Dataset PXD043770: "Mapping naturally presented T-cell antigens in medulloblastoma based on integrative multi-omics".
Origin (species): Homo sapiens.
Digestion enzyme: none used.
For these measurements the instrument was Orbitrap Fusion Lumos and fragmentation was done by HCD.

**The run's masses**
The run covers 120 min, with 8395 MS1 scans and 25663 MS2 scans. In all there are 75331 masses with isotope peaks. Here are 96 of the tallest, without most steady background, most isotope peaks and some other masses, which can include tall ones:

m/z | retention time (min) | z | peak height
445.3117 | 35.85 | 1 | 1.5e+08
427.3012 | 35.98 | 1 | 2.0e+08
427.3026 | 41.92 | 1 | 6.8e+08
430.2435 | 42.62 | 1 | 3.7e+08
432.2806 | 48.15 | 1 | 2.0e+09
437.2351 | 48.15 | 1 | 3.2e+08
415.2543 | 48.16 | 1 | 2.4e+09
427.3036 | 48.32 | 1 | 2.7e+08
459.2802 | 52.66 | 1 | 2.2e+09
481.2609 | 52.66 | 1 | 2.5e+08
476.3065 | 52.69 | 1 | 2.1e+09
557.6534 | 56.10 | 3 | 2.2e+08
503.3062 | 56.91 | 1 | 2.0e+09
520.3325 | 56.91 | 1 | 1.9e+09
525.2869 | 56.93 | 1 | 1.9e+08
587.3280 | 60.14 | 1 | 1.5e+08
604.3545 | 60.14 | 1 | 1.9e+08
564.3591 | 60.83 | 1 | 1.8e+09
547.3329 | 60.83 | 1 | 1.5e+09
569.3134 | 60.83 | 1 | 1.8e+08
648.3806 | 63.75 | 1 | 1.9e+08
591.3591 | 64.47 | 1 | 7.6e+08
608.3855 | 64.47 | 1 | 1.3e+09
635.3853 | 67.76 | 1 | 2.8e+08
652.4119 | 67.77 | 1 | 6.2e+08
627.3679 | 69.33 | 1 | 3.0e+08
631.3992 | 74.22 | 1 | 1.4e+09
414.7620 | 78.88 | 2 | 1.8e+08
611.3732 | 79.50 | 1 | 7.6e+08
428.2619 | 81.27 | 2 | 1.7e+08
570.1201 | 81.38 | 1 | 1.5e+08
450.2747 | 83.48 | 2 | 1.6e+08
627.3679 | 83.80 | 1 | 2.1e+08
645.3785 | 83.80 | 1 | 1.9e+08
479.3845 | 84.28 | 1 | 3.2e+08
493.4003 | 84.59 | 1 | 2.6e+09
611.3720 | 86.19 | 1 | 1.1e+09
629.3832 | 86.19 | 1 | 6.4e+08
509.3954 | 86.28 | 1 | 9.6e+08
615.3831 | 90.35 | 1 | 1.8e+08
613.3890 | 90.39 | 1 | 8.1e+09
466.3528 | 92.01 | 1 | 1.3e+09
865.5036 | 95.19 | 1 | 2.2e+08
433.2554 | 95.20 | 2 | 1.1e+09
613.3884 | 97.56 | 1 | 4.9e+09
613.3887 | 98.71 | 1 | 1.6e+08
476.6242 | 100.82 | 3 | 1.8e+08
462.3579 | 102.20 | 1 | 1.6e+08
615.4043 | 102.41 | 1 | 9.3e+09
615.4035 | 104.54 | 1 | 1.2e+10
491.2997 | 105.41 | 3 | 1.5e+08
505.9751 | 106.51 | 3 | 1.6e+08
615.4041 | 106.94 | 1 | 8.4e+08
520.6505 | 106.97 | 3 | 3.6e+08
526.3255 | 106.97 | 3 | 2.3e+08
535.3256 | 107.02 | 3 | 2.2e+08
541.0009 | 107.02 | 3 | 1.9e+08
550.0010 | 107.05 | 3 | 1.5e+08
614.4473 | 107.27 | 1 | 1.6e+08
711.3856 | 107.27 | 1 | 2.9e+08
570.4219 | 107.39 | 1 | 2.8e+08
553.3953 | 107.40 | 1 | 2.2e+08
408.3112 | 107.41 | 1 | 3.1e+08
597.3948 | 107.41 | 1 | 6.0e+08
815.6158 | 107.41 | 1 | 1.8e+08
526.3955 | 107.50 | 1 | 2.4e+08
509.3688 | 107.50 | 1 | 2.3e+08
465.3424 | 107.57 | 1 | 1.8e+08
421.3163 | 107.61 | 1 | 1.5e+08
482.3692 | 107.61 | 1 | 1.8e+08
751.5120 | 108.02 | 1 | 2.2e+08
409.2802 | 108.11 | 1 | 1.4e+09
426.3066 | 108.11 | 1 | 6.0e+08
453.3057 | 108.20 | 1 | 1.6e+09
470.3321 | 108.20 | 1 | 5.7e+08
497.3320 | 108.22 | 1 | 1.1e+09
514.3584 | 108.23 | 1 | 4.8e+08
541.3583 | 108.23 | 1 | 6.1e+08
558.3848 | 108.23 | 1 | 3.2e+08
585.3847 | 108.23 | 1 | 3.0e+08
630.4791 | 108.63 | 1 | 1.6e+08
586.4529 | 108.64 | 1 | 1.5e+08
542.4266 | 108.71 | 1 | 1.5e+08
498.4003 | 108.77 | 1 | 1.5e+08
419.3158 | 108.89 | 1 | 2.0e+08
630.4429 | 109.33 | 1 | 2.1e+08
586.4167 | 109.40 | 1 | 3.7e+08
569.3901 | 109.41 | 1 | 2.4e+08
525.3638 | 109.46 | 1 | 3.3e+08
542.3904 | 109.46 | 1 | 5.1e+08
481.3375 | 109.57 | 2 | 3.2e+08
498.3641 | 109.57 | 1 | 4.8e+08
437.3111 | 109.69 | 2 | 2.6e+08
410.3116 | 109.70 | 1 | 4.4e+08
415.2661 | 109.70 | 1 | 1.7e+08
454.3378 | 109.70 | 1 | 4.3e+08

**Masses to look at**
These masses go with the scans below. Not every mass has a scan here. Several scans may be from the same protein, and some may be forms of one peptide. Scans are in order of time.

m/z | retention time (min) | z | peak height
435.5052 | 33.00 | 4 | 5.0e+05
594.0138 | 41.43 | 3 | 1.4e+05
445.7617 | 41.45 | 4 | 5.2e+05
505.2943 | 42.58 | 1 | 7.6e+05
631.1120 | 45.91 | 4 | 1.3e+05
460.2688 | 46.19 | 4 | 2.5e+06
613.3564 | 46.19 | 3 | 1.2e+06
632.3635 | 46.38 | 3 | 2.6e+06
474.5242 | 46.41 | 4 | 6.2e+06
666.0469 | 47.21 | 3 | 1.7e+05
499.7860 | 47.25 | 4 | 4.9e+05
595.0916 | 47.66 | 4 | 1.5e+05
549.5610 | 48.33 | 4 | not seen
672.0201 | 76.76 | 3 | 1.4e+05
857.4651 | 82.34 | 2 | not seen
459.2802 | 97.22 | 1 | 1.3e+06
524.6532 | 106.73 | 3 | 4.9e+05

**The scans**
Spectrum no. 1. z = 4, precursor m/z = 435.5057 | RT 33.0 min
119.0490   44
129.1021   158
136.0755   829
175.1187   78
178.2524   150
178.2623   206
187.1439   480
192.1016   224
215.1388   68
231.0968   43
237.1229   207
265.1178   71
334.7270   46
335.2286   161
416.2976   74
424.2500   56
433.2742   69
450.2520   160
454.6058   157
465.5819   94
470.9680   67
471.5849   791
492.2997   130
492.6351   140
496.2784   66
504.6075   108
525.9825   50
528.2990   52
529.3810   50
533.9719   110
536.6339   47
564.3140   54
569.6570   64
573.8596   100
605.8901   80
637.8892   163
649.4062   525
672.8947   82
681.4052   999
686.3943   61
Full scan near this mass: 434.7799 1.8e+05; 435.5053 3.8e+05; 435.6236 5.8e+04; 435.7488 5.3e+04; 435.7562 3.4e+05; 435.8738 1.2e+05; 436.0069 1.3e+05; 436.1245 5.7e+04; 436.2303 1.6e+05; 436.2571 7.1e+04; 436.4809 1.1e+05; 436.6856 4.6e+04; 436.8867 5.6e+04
Sequences that fit:
* YTISQVRSM(ox)KILKR 0.99
Source protein: Olfactomedin-like protein 3 (OLFML3, Q9NRN5)
Annotation:
m/z 681.4052: y11²⁺
m/z 136.0755: imm. Y
m/z 649.4062: y11-CH4SO²⁺
m/z 187.1439: int. TI-CO
m/z 237.1229: a2
m/z 637.8892: y10²⁺
m/z 454.6058: y11³⁺
m/z 492.6351: y12³⁺+i
m/z 492.2997: y12³⁺
m/z 573.8596: y9²⁺
m/z 672.8947: y11-NH3²⁺
m/z 605.8901: y10-CH4SO²⁺
m/z 175.1187: y1
m/z 416.2976: y3
m/z 265.1178: b2
m/z 215.1388: int. TI
m/z 525.9825: y13³⁺
m/z 529.3810: y4

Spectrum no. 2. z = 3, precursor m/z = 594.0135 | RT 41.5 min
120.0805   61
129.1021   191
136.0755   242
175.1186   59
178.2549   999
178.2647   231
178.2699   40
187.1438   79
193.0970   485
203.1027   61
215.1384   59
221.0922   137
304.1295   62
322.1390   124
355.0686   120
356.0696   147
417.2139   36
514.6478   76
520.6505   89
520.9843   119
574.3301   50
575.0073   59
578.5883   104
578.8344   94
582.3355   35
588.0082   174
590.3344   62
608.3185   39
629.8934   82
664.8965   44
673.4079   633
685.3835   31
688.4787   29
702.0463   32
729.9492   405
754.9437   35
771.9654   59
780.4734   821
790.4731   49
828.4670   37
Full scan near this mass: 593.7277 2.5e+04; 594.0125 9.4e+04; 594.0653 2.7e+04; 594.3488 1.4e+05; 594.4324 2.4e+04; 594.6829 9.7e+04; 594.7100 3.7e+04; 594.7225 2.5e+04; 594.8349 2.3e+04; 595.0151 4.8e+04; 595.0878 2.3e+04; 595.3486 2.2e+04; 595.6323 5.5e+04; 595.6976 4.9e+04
Sequences that fit:
* GYTISQVRSMKILKR 0.90
Source protein: Olfactomedin-like protein 3 (OLFML3, Q9NRN5)
Annotation:
m/z 780.4734: y13²⁺
m/z 673.4079: y11²⁺
m/z 193.0970: a2
m/z 729.9492: y12²⁺
m/z 136.0755: imm. Y
m/z 588.0082: precursor-H2O³⁺
m/z 221.0922: b2
m/z 322.1390: b3
m/z 520.9843: y13³⁺+i
m/z 520.6505: y13³⁺
m/z 629.8934: y10²⁺
m/z 187.1438: int. TI-CO
m/z 304.1295: b3-H2O
m/z 215.1384: int. TI
m/z 175.1186: y1
m/z 771.9654: y13-NH3²⁺
m/z 575.0073: y14³⁺
m/z 664.8965: y11-NH3²⁺
m/z 417.2139: b4-H2O

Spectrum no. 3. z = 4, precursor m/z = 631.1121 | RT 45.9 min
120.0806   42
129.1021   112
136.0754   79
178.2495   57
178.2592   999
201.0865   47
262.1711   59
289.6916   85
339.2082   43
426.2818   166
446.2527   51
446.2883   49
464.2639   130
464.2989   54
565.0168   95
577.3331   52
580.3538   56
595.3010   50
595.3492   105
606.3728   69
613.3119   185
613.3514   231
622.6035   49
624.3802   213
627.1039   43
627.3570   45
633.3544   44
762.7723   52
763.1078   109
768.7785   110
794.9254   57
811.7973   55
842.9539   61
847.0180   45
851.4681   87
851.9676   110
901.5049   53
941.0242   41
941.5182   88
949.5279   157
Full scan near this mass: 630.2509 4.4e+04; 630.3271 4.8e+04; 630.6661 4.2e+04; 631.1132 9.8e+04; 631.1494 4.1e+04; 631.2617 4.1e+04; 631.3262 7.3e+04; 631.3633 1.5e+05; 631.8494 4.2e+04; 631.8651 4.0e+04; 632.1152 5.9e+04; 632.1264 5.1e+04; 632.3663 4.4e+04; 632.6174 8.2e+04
Sequences that fit:
* VRAVPTPVITWRKVTKSPEGTQA 0.90
Source protein: Insulin-like growth factor-binding protein-like 1 (IGFBPL1, Q8WX77)
Annotation:
m/z 624.3802: b6
m/z 426.2818: b4
m/z 949.5279: y17²⁺
m/z 768.7785: b21³⁺
m/z 851.9676: y15²⁺+i
m/z 851.4681: y15²⁺
m/z 606.3728: b6-H2O
m/z 842.9539: y15-NH3²⁺
m/z 262.1711: b5²⁺
m/z 794.9254: y14²⁺
m/z 201.0865: y2-NH3
m/z 633.3544: y17³⁺
m/z 120.0806: b2-NH3²⁺

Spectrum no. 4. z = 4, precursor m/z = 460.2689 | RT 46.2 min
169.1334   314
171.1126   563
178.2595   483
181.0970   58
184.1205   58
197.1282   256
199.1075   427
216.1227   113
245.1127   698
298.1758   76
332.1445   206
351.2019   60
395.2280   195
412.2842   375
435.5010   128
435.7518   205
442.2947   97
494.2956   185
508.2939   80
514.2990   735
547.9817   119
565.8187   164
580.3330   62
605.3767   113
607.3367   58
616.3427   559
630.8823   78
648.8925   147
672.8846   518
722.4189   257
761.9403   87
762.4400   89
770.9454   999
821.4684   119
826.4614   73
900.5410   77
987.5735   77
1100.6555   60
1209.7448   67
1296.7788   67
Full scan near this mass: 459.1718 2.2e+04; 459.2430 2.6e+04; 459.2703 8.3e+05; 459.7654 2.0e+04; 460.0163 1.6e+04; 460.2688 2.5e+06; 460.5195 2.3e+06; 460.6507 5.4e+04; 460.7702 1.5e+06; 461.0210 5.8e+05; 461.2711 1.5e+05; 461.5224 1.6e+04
Sequences that fit:
* VPTPVITWRKVTKSPE 0.99
Source protein: Insulin-like growth factor-binding protein-like 1 (IGFBPL1, Q8WX77)
Annotation:
m/z 770.9454: y13²⁺
m/z 514.2990: y13³⁺
m/z 245.1127: y2
m/z 171.1126: int. PT-CO
m/z 616.3427: y10²⁺
m/z 672.8846: y11²⁺
m/z 199.1075: int. PT
m/z 169.1334: a2
m/z 722.4189: y12²⁺
m/z 197.1282: b2
m/z 332.1445: y3
m/z 435.7518: y15⁴⁺+i
m/z 395.2280: b4
m/z 494.2956: b5
m/z 565.8187: y9²⁺
m/z 435.5010: y15⁴⁺
m/z 547.9817: y14³⁺
m/z 821.4684: y14²⁺
m/z 762.4400: y13-H2O²⁺+i
m/z 761.9403: y13-H2O²⁺
m/z 630.8823: b11-NH3²⁺
m/z 298.1758: b3
m/z 580.3330: y15³⁺
m/z 181.0970: int. PT-H2O
m/z 607.3367: y10-H2O²⁺

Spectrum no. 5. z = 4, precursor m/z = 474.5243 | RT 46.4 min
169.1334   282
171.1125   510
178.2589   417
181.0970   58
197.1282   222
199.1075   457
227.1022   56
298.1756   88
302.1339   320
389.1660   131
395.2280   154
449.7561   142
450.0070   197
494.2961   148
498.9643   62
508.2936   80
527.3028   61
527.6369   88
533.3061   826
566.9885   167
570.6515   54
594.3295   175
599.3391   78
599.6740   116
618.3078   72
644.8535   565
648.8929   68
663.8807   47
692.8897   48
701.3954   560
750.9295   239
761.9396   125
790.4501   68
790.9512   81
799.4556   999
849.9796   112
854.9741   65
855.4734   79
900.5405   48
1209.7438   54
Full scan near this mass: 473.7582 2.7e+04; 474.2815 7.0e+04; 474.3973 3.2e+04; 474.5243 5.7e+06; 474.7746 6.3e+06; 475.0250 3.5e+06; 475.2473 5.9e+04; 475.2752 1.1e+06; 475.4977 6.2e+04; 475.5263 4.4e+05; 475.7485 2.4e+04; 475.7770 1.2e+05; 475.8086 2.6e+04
Compared with scan 4, the neutral mass is about 57.02 Da heavier. The peaks in common include scan 4's b2, b3, b4 and b5. Shifted by that mass, divided by the ion's charge: scan 4's y2 to 302.1339 (y3 here), y3 to 389.1660 (y4 here), y9²⁺ to 594.3295 (y10²⁺ here), y10²⁺ to 644.8535 (y11²⁺ here), y11²⁺ to 701.3954 (y12²⁺ here).
Sequences that fit:
* VPTPVITWRKVTKSPEG 0.99
Source protein: Insulin-like growth factor-binding protein-like 1 (IGFBPL1, Q8WX77)
Annotation:
m/z 799.4556: y14²⁺
m/z 533.3061: y14³⁺
m/z 644.8535: y11²⁺
m/z 701.3954: y12²⁺
m/z 171.1125: int. PT-CO
m/z 199.1075: int. PT
m/z 302.1339: y3
m/z 169.1334: a2
m/z 750.9295: y13²⁺
m/z 197.1282: b2
m/z 450.0070: y16⁴⁺+i
m/z 594.3295: y10²⁺
m/z 566.9885: y15³⁺
m/z 395.2280: b4
m/z 494.2961: b5
m/z 449.7561: y16⁴⁺
m/z 389.1660: y4
m/z 599.6740: y16³⁺+i
m/z 849.9796: y15²⁺
m/z 298.1756: b3
m/z 790.9512: y14-H2O²⁺+i
m/z 599.3391: y16³⁺
m/z 618.3078: y6
m/z 790.4501: y14-H2O²⁺
m/z 181.0970: int. PT-H2O
m/z 227.1022: int. PE

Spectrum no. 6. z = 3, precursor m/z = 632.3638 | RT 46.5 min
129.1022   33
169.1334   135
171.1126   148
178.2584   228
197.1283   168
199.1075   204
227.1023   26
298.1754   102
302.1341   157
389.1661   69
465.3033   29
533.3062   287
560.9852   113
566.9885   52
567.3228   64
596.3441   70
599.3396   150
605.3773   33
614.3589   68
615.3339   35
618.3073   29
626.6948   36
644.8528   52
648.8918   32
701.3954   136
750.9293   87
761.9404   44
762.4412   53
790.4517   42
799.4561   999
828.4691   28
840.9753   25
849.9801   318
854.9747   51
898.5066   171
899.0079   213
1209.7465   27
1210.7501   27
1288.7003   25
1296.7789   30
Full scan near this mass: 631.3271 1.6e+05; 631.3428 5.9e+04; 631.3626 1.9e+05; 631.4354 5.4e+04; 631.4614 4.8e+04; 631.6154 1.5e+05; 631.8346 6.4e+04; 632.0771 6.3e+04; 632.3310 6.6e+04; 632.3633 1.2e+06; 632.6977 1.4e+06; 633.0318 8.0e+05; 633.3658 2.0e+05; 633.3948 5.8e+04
The same neutral mass as scan 5, at another charge and at about the same time. The peaks in common include that scan's y11²⁺, y12²⁺, y13²⁺, y14²⁺, y14³⁺, y15²⁺, y15³⁺ and y16³⁺.
Sequences that fit:
* VPTPVITWRKVTKSPEG 0.99
Source protein: Insulin-like growth factor-binding protein-like 1 (IGFBPL1, Q8WX77)
Annotation:
m/z 799.4561: y14²⁺
m/z 849.9801: y15²⁺
m/z 533.3062: y14³⁺
m/z 899.0079: y16²⁺+i
m/z 199.1075: int. PT
m/z 898.5066: y16²⁺
m/z 197.1283: b2
m/z 302.1341: y3
m/z 599.3396: y16³⁺
m/z 171.1126: int. PT-CO
m/z 701.3954: y12²⁺
m/z 169.1334: a2
m/z 298.1754: b3
m/z 750.9293: y13²⁺
m/z 389.1661: y4
m/z 567.3228: y15³⁺+i
m/z 644.8528: y11²⁺
m/z 566.9885: y15³⁺
m/z 790.4517: y14-H2O²⁺
m/z 618.3073: y6
m/z 227.1023: int. PE
m/z 1288.7003: y11
m/z 840.9753: y15-H2O²⁺

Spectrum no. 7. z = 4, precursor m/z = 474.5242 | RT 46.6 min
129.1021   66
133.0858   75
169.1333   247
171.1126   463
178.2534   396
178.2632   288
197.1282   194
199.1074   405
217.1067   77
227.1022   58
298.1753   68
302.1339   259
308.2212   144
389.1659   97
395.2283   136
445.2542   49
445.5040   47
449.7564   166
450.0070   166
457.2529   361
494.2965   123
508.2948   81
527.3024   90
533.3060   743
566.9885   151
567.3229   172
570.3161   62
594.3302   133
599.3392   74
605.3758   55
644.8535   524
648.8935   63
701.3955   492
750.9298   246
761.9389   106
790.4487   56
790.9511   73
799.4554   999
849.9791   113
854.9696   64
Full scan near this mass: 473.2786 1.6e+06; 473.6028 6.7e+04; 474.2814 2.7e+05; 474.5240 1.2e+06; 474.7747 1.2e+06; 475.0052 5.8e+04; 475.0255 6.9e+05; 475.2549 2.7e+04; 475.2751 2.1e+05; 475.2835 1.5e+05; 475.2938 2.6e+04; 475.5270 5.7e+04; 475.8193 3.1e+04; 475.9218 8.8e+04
Same precursor as scan 5 and at about the same time. Shared peaks include scan 5's y12²⁺, y13²⁺, y14²⁺, y14³⁺, y15²⁺, y15³⁺, y16³⁺ and y16⁴⁺.
Sequences that fit:
* VPTPVITWRKVTKSPEG 0.99
Source protein: Insulin-like growth factor-binding protein-like 1 (IGFBPL1, Q8WX77)
Annotation:
m/z 799.4554: y14²⁺
m/z 533.3060: y14³⁺
m/z 644.8535: y11²⁺
m/z 701.3955: y12²⁺
m/z 171.1126: int. PT-CO
m/z 199.1074: int. PT
m/z 302.1339: y3
m/z 169.1333: a2
m/z 750.9298: y13²⁺
m/z 197.1282: b2
m/z 567.3229: y15³⁺+i
m/z 449.7564: y16⁴⁺
m/z 450.0070: y16⁴⁺+i
m/z 566.9885: y15³⁺
m/z 395.2283: b4
m/z 594.3302: y10²⁺
m/z 494.2965: b5
m/z 849.9791: y15²⁺
m/z 389.1659: y4
m/z 599.3392: y16³⁺
m/z 790.9511: y14-H2O²⁺+i
m/z 298.1753: b3
m/z 227.1022: int. PE
m/z 790.4487: y14-H2O²⁺

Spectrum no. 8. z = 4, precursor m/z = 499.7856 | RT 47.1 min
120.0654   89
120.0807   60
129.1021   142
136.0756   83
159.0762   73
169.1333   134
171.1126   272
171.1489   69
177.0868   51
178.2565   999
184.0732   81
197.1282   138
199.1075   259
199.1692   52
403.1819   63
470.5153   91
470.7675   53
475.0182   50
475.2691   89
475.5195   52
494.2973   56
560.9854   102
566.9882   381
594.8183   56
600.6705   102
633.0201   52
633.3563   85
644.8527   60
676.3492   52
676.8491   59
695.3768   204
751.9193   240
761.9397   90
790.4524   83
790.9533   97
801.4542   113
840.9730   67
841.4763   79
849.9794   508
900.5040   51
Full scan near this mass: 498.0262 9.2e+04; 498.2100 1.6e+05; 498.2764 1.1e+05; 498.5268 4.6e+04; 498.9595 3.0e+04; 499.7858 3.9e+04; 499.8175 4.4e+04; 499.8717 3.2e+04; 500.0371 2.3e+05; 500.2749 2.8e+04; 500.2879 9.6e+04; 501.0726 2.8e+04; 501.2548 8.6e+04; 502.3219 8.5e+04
Compared with scan 6, this peptide measures about 101.04 Da heavier. The peaks in common include scan 6's b2. Moved by the same mass, divided by the ion's charge: scan 6's y3 to 403.1819 (y4 here), y11²⁺ to 695.3768 (y12²⁺ here), y12²⁺ to 751.9193 (y13²⁺ here), y13²⁺ to 801.4542 (y14²⁺ here), y14²⁺ to 849.9794 (y15²⁺ here).
Sequences that fit:
* VPTPVITWRKVTKSPEGT 0.99
Source protein: Insulin-like growth factor-binding protein-like 1 (IGFBPL1, Q8WX77)
Annotation:
m/z 849.9794: y15²⁺
m/z 566.9882: y15³⁺
m/z 171.1126: int. PT-CO
m/z 199.1075: int. PT
m/z 751.9193: y13²⁺
m/z 695.3768: y12²⁺
m/z 197.1282: b2
m/z 169.1333: a2
m/z 801.4542: y14²⁺
m/z 600.6705: y16³⁺
m/z 120.0654: y1
m/z 475.2691: y17⁴⁺+i
m/z 633.3563: y17³⁺+i
m/z 841.4763: y15-H2O²⁺+i
m/z 159.0762: y2-H2O
m/z 840.9730: y15-H2O²⁺
m/z 403.1819: y4
m/z 644.8527: y11²⁺
m/z 494.2973: b5
m/z 475.5195: y17⁴⁺+2i
m/z 633.0201: y17³⁺
m/z 177.0868: y2
m/z 900.5040: y16²⁺
m/z 475.0182: y17⁴⁺

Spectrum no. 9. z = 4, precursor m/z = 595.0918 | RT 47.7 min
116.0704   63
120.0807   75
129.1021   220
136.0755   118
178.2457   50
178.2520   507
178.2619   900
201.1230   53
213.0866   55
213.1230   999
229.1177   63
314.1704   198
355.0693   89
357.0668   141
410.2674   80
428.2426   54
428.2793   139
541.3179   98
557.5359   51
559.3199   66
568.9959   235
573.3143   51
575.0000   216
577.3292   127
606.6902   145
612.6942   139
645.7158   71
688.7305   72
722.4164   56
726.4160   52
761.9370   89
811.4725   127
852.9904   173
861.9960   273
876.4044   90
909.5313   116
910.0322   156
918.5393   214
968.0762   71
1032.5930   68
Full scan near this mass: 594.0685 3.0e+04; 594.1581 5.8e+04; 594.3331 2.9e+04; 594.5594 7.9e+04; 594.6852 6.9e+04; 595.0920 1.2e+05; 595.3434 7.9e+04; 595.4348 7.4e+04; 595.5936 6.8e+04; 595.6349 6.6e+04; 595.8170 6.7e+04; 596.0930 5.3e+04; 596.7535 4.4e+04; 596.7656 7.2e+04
Sequences that fit:
* RPGSKVNKKEVVEAVTIVETPP 0.90
Source protein: Large ribosomal subunit protein uL3 (RPL3, P39023)
Annotation:
m/z 213.1230: y2
m/z 861.9960: b16²⁺
m/z 575.0000: b16³⁺
m/z 918.5393: b17²⁺
m/z 314.1704: y3
m/z 852.9904: b16-H2O²⁺
m/z 910.0322: b17-NH3²⁺
m/z 612.6942: b17³⁺
m/z 811.4725: b15²⁺
m/z 909.5313: b17-H2O²⁺
m/z 541.3179: b15³⁺
m/z 761.9370: b14²⁺
m/z 688.7305: b19³⁺
m/z 968.0762: b18²⁺
m/z 645.7158: b18³⁺
m/z 1032.5930: b19²⁺
m/z 229.1177: int. EV
m/z 116.0704: y1
m/z 722.4164: b20³⁺
m/z 201.1230: int. VT
m/z 726.4160: b13²⁺

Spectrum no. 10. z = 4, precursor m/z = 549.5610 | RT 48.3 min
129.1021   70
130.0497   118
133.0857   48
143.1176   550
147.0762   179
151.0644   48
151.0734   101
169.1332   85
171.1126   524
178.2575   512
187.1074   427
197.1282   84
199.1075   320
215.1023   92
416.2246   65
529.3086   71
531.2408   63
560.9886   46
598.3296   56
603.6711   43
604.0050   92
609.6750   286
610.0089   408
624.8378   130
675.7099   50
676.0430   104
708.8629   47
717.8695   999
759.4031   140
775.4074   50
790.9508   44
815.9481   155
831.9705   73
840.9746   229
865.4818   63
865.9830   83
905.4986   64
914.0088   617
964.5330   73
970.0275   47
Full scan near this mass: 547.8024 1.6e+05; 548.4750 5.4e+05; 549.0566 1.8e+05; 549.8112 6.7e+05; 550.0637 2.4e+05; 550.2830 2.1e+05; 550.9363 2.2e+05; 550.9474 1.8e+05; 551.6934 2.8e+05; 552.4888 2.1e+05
Sequences that fit:
* AVPTPVITWRKVTKSPEGTQ 0.90
Source protein: Insulin-like growth factor-binding protein-like 1 (IGFBPL1, Q8WX77)
Annotation:
m/z 914.0088: y16²⁺
m/z 143.1176: a2
m/z 171.1126: b2
m/z 610.0089: y16³⁺+i
m/z 609.6750: y16³⁺
m/z 147.0762: y1
m/z 815.9481: y14²⁺
m/z 759.4031: y13²⁺
m/z 130.0497: y1-NH3
m/z 676.0430: y18³⁺+i
m/z 865.9830: y15²⁺+i
m/z 964.5330: y17²⁺
m/z 905.4986: y16-NH3²⁺
m/z 865.4818: y15²⁺
m/z 531.2408: y5
m/z 675.7099: y18³⁺

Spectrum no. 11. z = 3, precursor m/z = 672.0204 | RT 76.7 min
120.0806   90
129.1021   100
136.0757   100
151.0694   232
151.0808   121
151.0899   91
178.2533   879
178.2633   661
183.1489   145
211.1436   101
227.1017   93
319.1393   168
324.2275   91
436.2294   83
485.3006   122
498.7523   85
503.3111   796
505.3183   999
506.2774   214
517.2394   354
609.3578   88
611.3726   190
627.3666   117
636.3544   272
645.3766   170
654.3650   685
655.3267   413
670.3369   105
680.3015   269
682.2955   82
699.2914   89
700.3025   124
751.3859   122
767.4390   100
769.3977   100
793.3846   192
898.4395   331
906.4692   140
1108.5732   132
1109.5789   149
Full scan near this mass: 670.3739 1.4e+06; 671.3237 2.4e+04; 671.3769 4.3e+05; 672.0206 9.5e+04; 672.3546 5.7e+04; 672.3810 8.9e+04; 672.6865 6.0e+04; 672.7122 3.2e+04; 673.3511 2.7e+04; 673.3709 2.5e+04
Sequences that fit:
* NLHAFSVEPLLIYPTHY 0.99
Source protein: Procollagen galactosyltransferase 1 (COLGALT1, Q8NBJ5)
Annotation:
m/z 517.2394: y4
m/z 898.4395: b8
m/z 680.3015: y5
m/z 793.3846: y6
m/z 319.1393: y2
m/z 1109.5789: b10+i
m/z 906.4692: y7
m/z 1108.5732: b10
m/z 751.3859: b7-H2O
m/z 136.0757: imm. Y
m/z 769.3977: b7
m/z 324.2275: int. PLL
m/z 120.0806: imm. F
m/z 436.2294: b4

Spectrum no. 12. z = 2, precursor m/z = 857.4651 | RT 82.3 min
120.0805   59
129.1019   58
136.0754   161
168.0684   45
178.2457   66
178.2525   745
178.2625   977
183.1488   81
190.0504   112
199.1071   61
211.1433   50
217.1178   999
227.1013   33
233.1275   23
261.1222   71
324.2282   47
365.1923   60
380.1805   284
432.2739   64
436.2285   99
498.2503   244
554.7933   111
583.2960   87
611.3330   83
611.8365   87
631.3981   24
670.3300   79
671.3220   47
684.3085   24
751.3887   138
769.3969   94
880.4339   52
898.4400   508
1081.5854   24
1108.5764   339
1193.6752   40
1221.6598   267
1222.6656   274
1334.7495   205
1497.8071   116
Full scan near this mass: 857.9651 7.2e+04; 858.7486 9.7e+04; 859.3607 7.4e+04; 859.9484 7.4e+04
Against scan 11, this peptide measures about 300.12 Da lighter. Recurring here: that scan's b4, b7, b8 and b10. Shifted by that mass: scan 11's y4 to 217.1178 (y2 here), y5 to 380.1805 (y3 here).
Sequences that fit:
* NLHAFSVEPLLIYPT 0.99
Source protein: Procollagen galactosyltransferase 1 (COLGALT1, Q8NBJ5)
Annotation:
m/z 217.1178: y2
m/z 898.4400: b8
m/z 1108.5764: b10
m/z 380.1805: y3
m/z 1222.6656: b11+i
m/z 1221.6598: b11
m/z 498.2503: b9²⁺
m/z 1334.7495: b12
m/z 136.0754: imm. Y
m/z 751.3887: b7-H2O
m/z 1497.8071: b13
m/z 554.7933: b10²⁺
m/z 436.2285: b4
m/z 769.3969: b7
m/z 583.2960: b5
m/z 611.8365: b11²⁺+i
m/z 611.3330: b11²⁺
m/z 183.1488: int. PL-CO
m/z 670.3300: b6
m/z 261.1222: int. YP
m/z 199.1071: y2-H2O
m/z 365.1923: b3
m/z 120.0805: imm. F
m/z 880.4339: b8-H2O
m/z 211.1433: int. PL
m/z 324.2282: int. PLL
m/z 227.1013: int. EP
m/z 233.1275: int. YP-CO

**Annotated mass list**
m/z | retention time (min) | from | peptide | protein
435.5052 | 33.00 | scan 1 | YTISQVRSM(ox)KILKR | OLFML3
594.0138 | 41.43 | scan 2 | GYTISQVRSMKILKR | OLFML3
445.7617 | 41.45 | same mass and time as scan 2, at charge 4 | GYTISQVRSMKILKR | OLFML3
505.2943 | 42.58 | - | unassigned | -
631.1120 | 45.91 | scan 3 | VRAVPTPVITWRKVTKSPEGTQA | IGFBPL1
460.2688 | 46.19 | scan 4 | VPTPVITWRKVTKSPE | IGFBPL1
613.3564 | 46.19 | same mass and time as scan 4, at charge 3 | VPTPVITWRKVTKSPE | IGFBPL1
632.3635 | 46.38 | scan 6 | VPTPVITWRKVTKSPEG | IGFBPL1
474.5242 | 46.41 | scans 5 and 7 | VPTPVITWRKVTKSPEG | IGFBPL1
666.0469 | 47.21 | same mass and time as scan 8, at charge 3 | VPTPVITWRKVTKSPEGT | IGFBPL1
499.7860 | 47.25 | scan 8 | VPTPVITWRKVTKSPEGT | IGFBPL1
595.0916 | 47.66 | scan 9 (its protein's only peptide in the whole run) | RPGSKVNKKEVVEAVTIVETPP | RPL3 (rests on one peptide)
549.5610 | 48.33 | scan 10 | AVPTPVITWRKVTKSPEGTQ | IGFBPL1
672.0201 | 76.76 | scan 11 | NLHAFSVEPLLIYPTHY | COLGALT1
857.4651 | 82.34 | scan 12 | NLHAFSVEPLLIYPT | COLGALT1
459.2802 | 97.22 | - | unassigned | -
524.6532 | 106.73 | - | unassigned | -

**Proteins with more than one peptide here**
- Scans 1 and 2: 2 peptides of Olfactomedin-like protein 3 (OLFML3, Q9NRN5). These scans cover residues 136-150 of its 406 residues.
- Scans 3, 4, 5, 6, 7, 8 and 10: 5 peptides of Insulin-like growth factor-binding protein-like 1 (IGFBPL1, Q8WX77). These scans cover residues 178-200 of its 278 residues.
- Scans 11 and 12: 2 peptides of Procollagen galactosyltransferase 1 (COLGALT1, Q8NBJ5). These scans cover residues 545-561 of its 622 residues.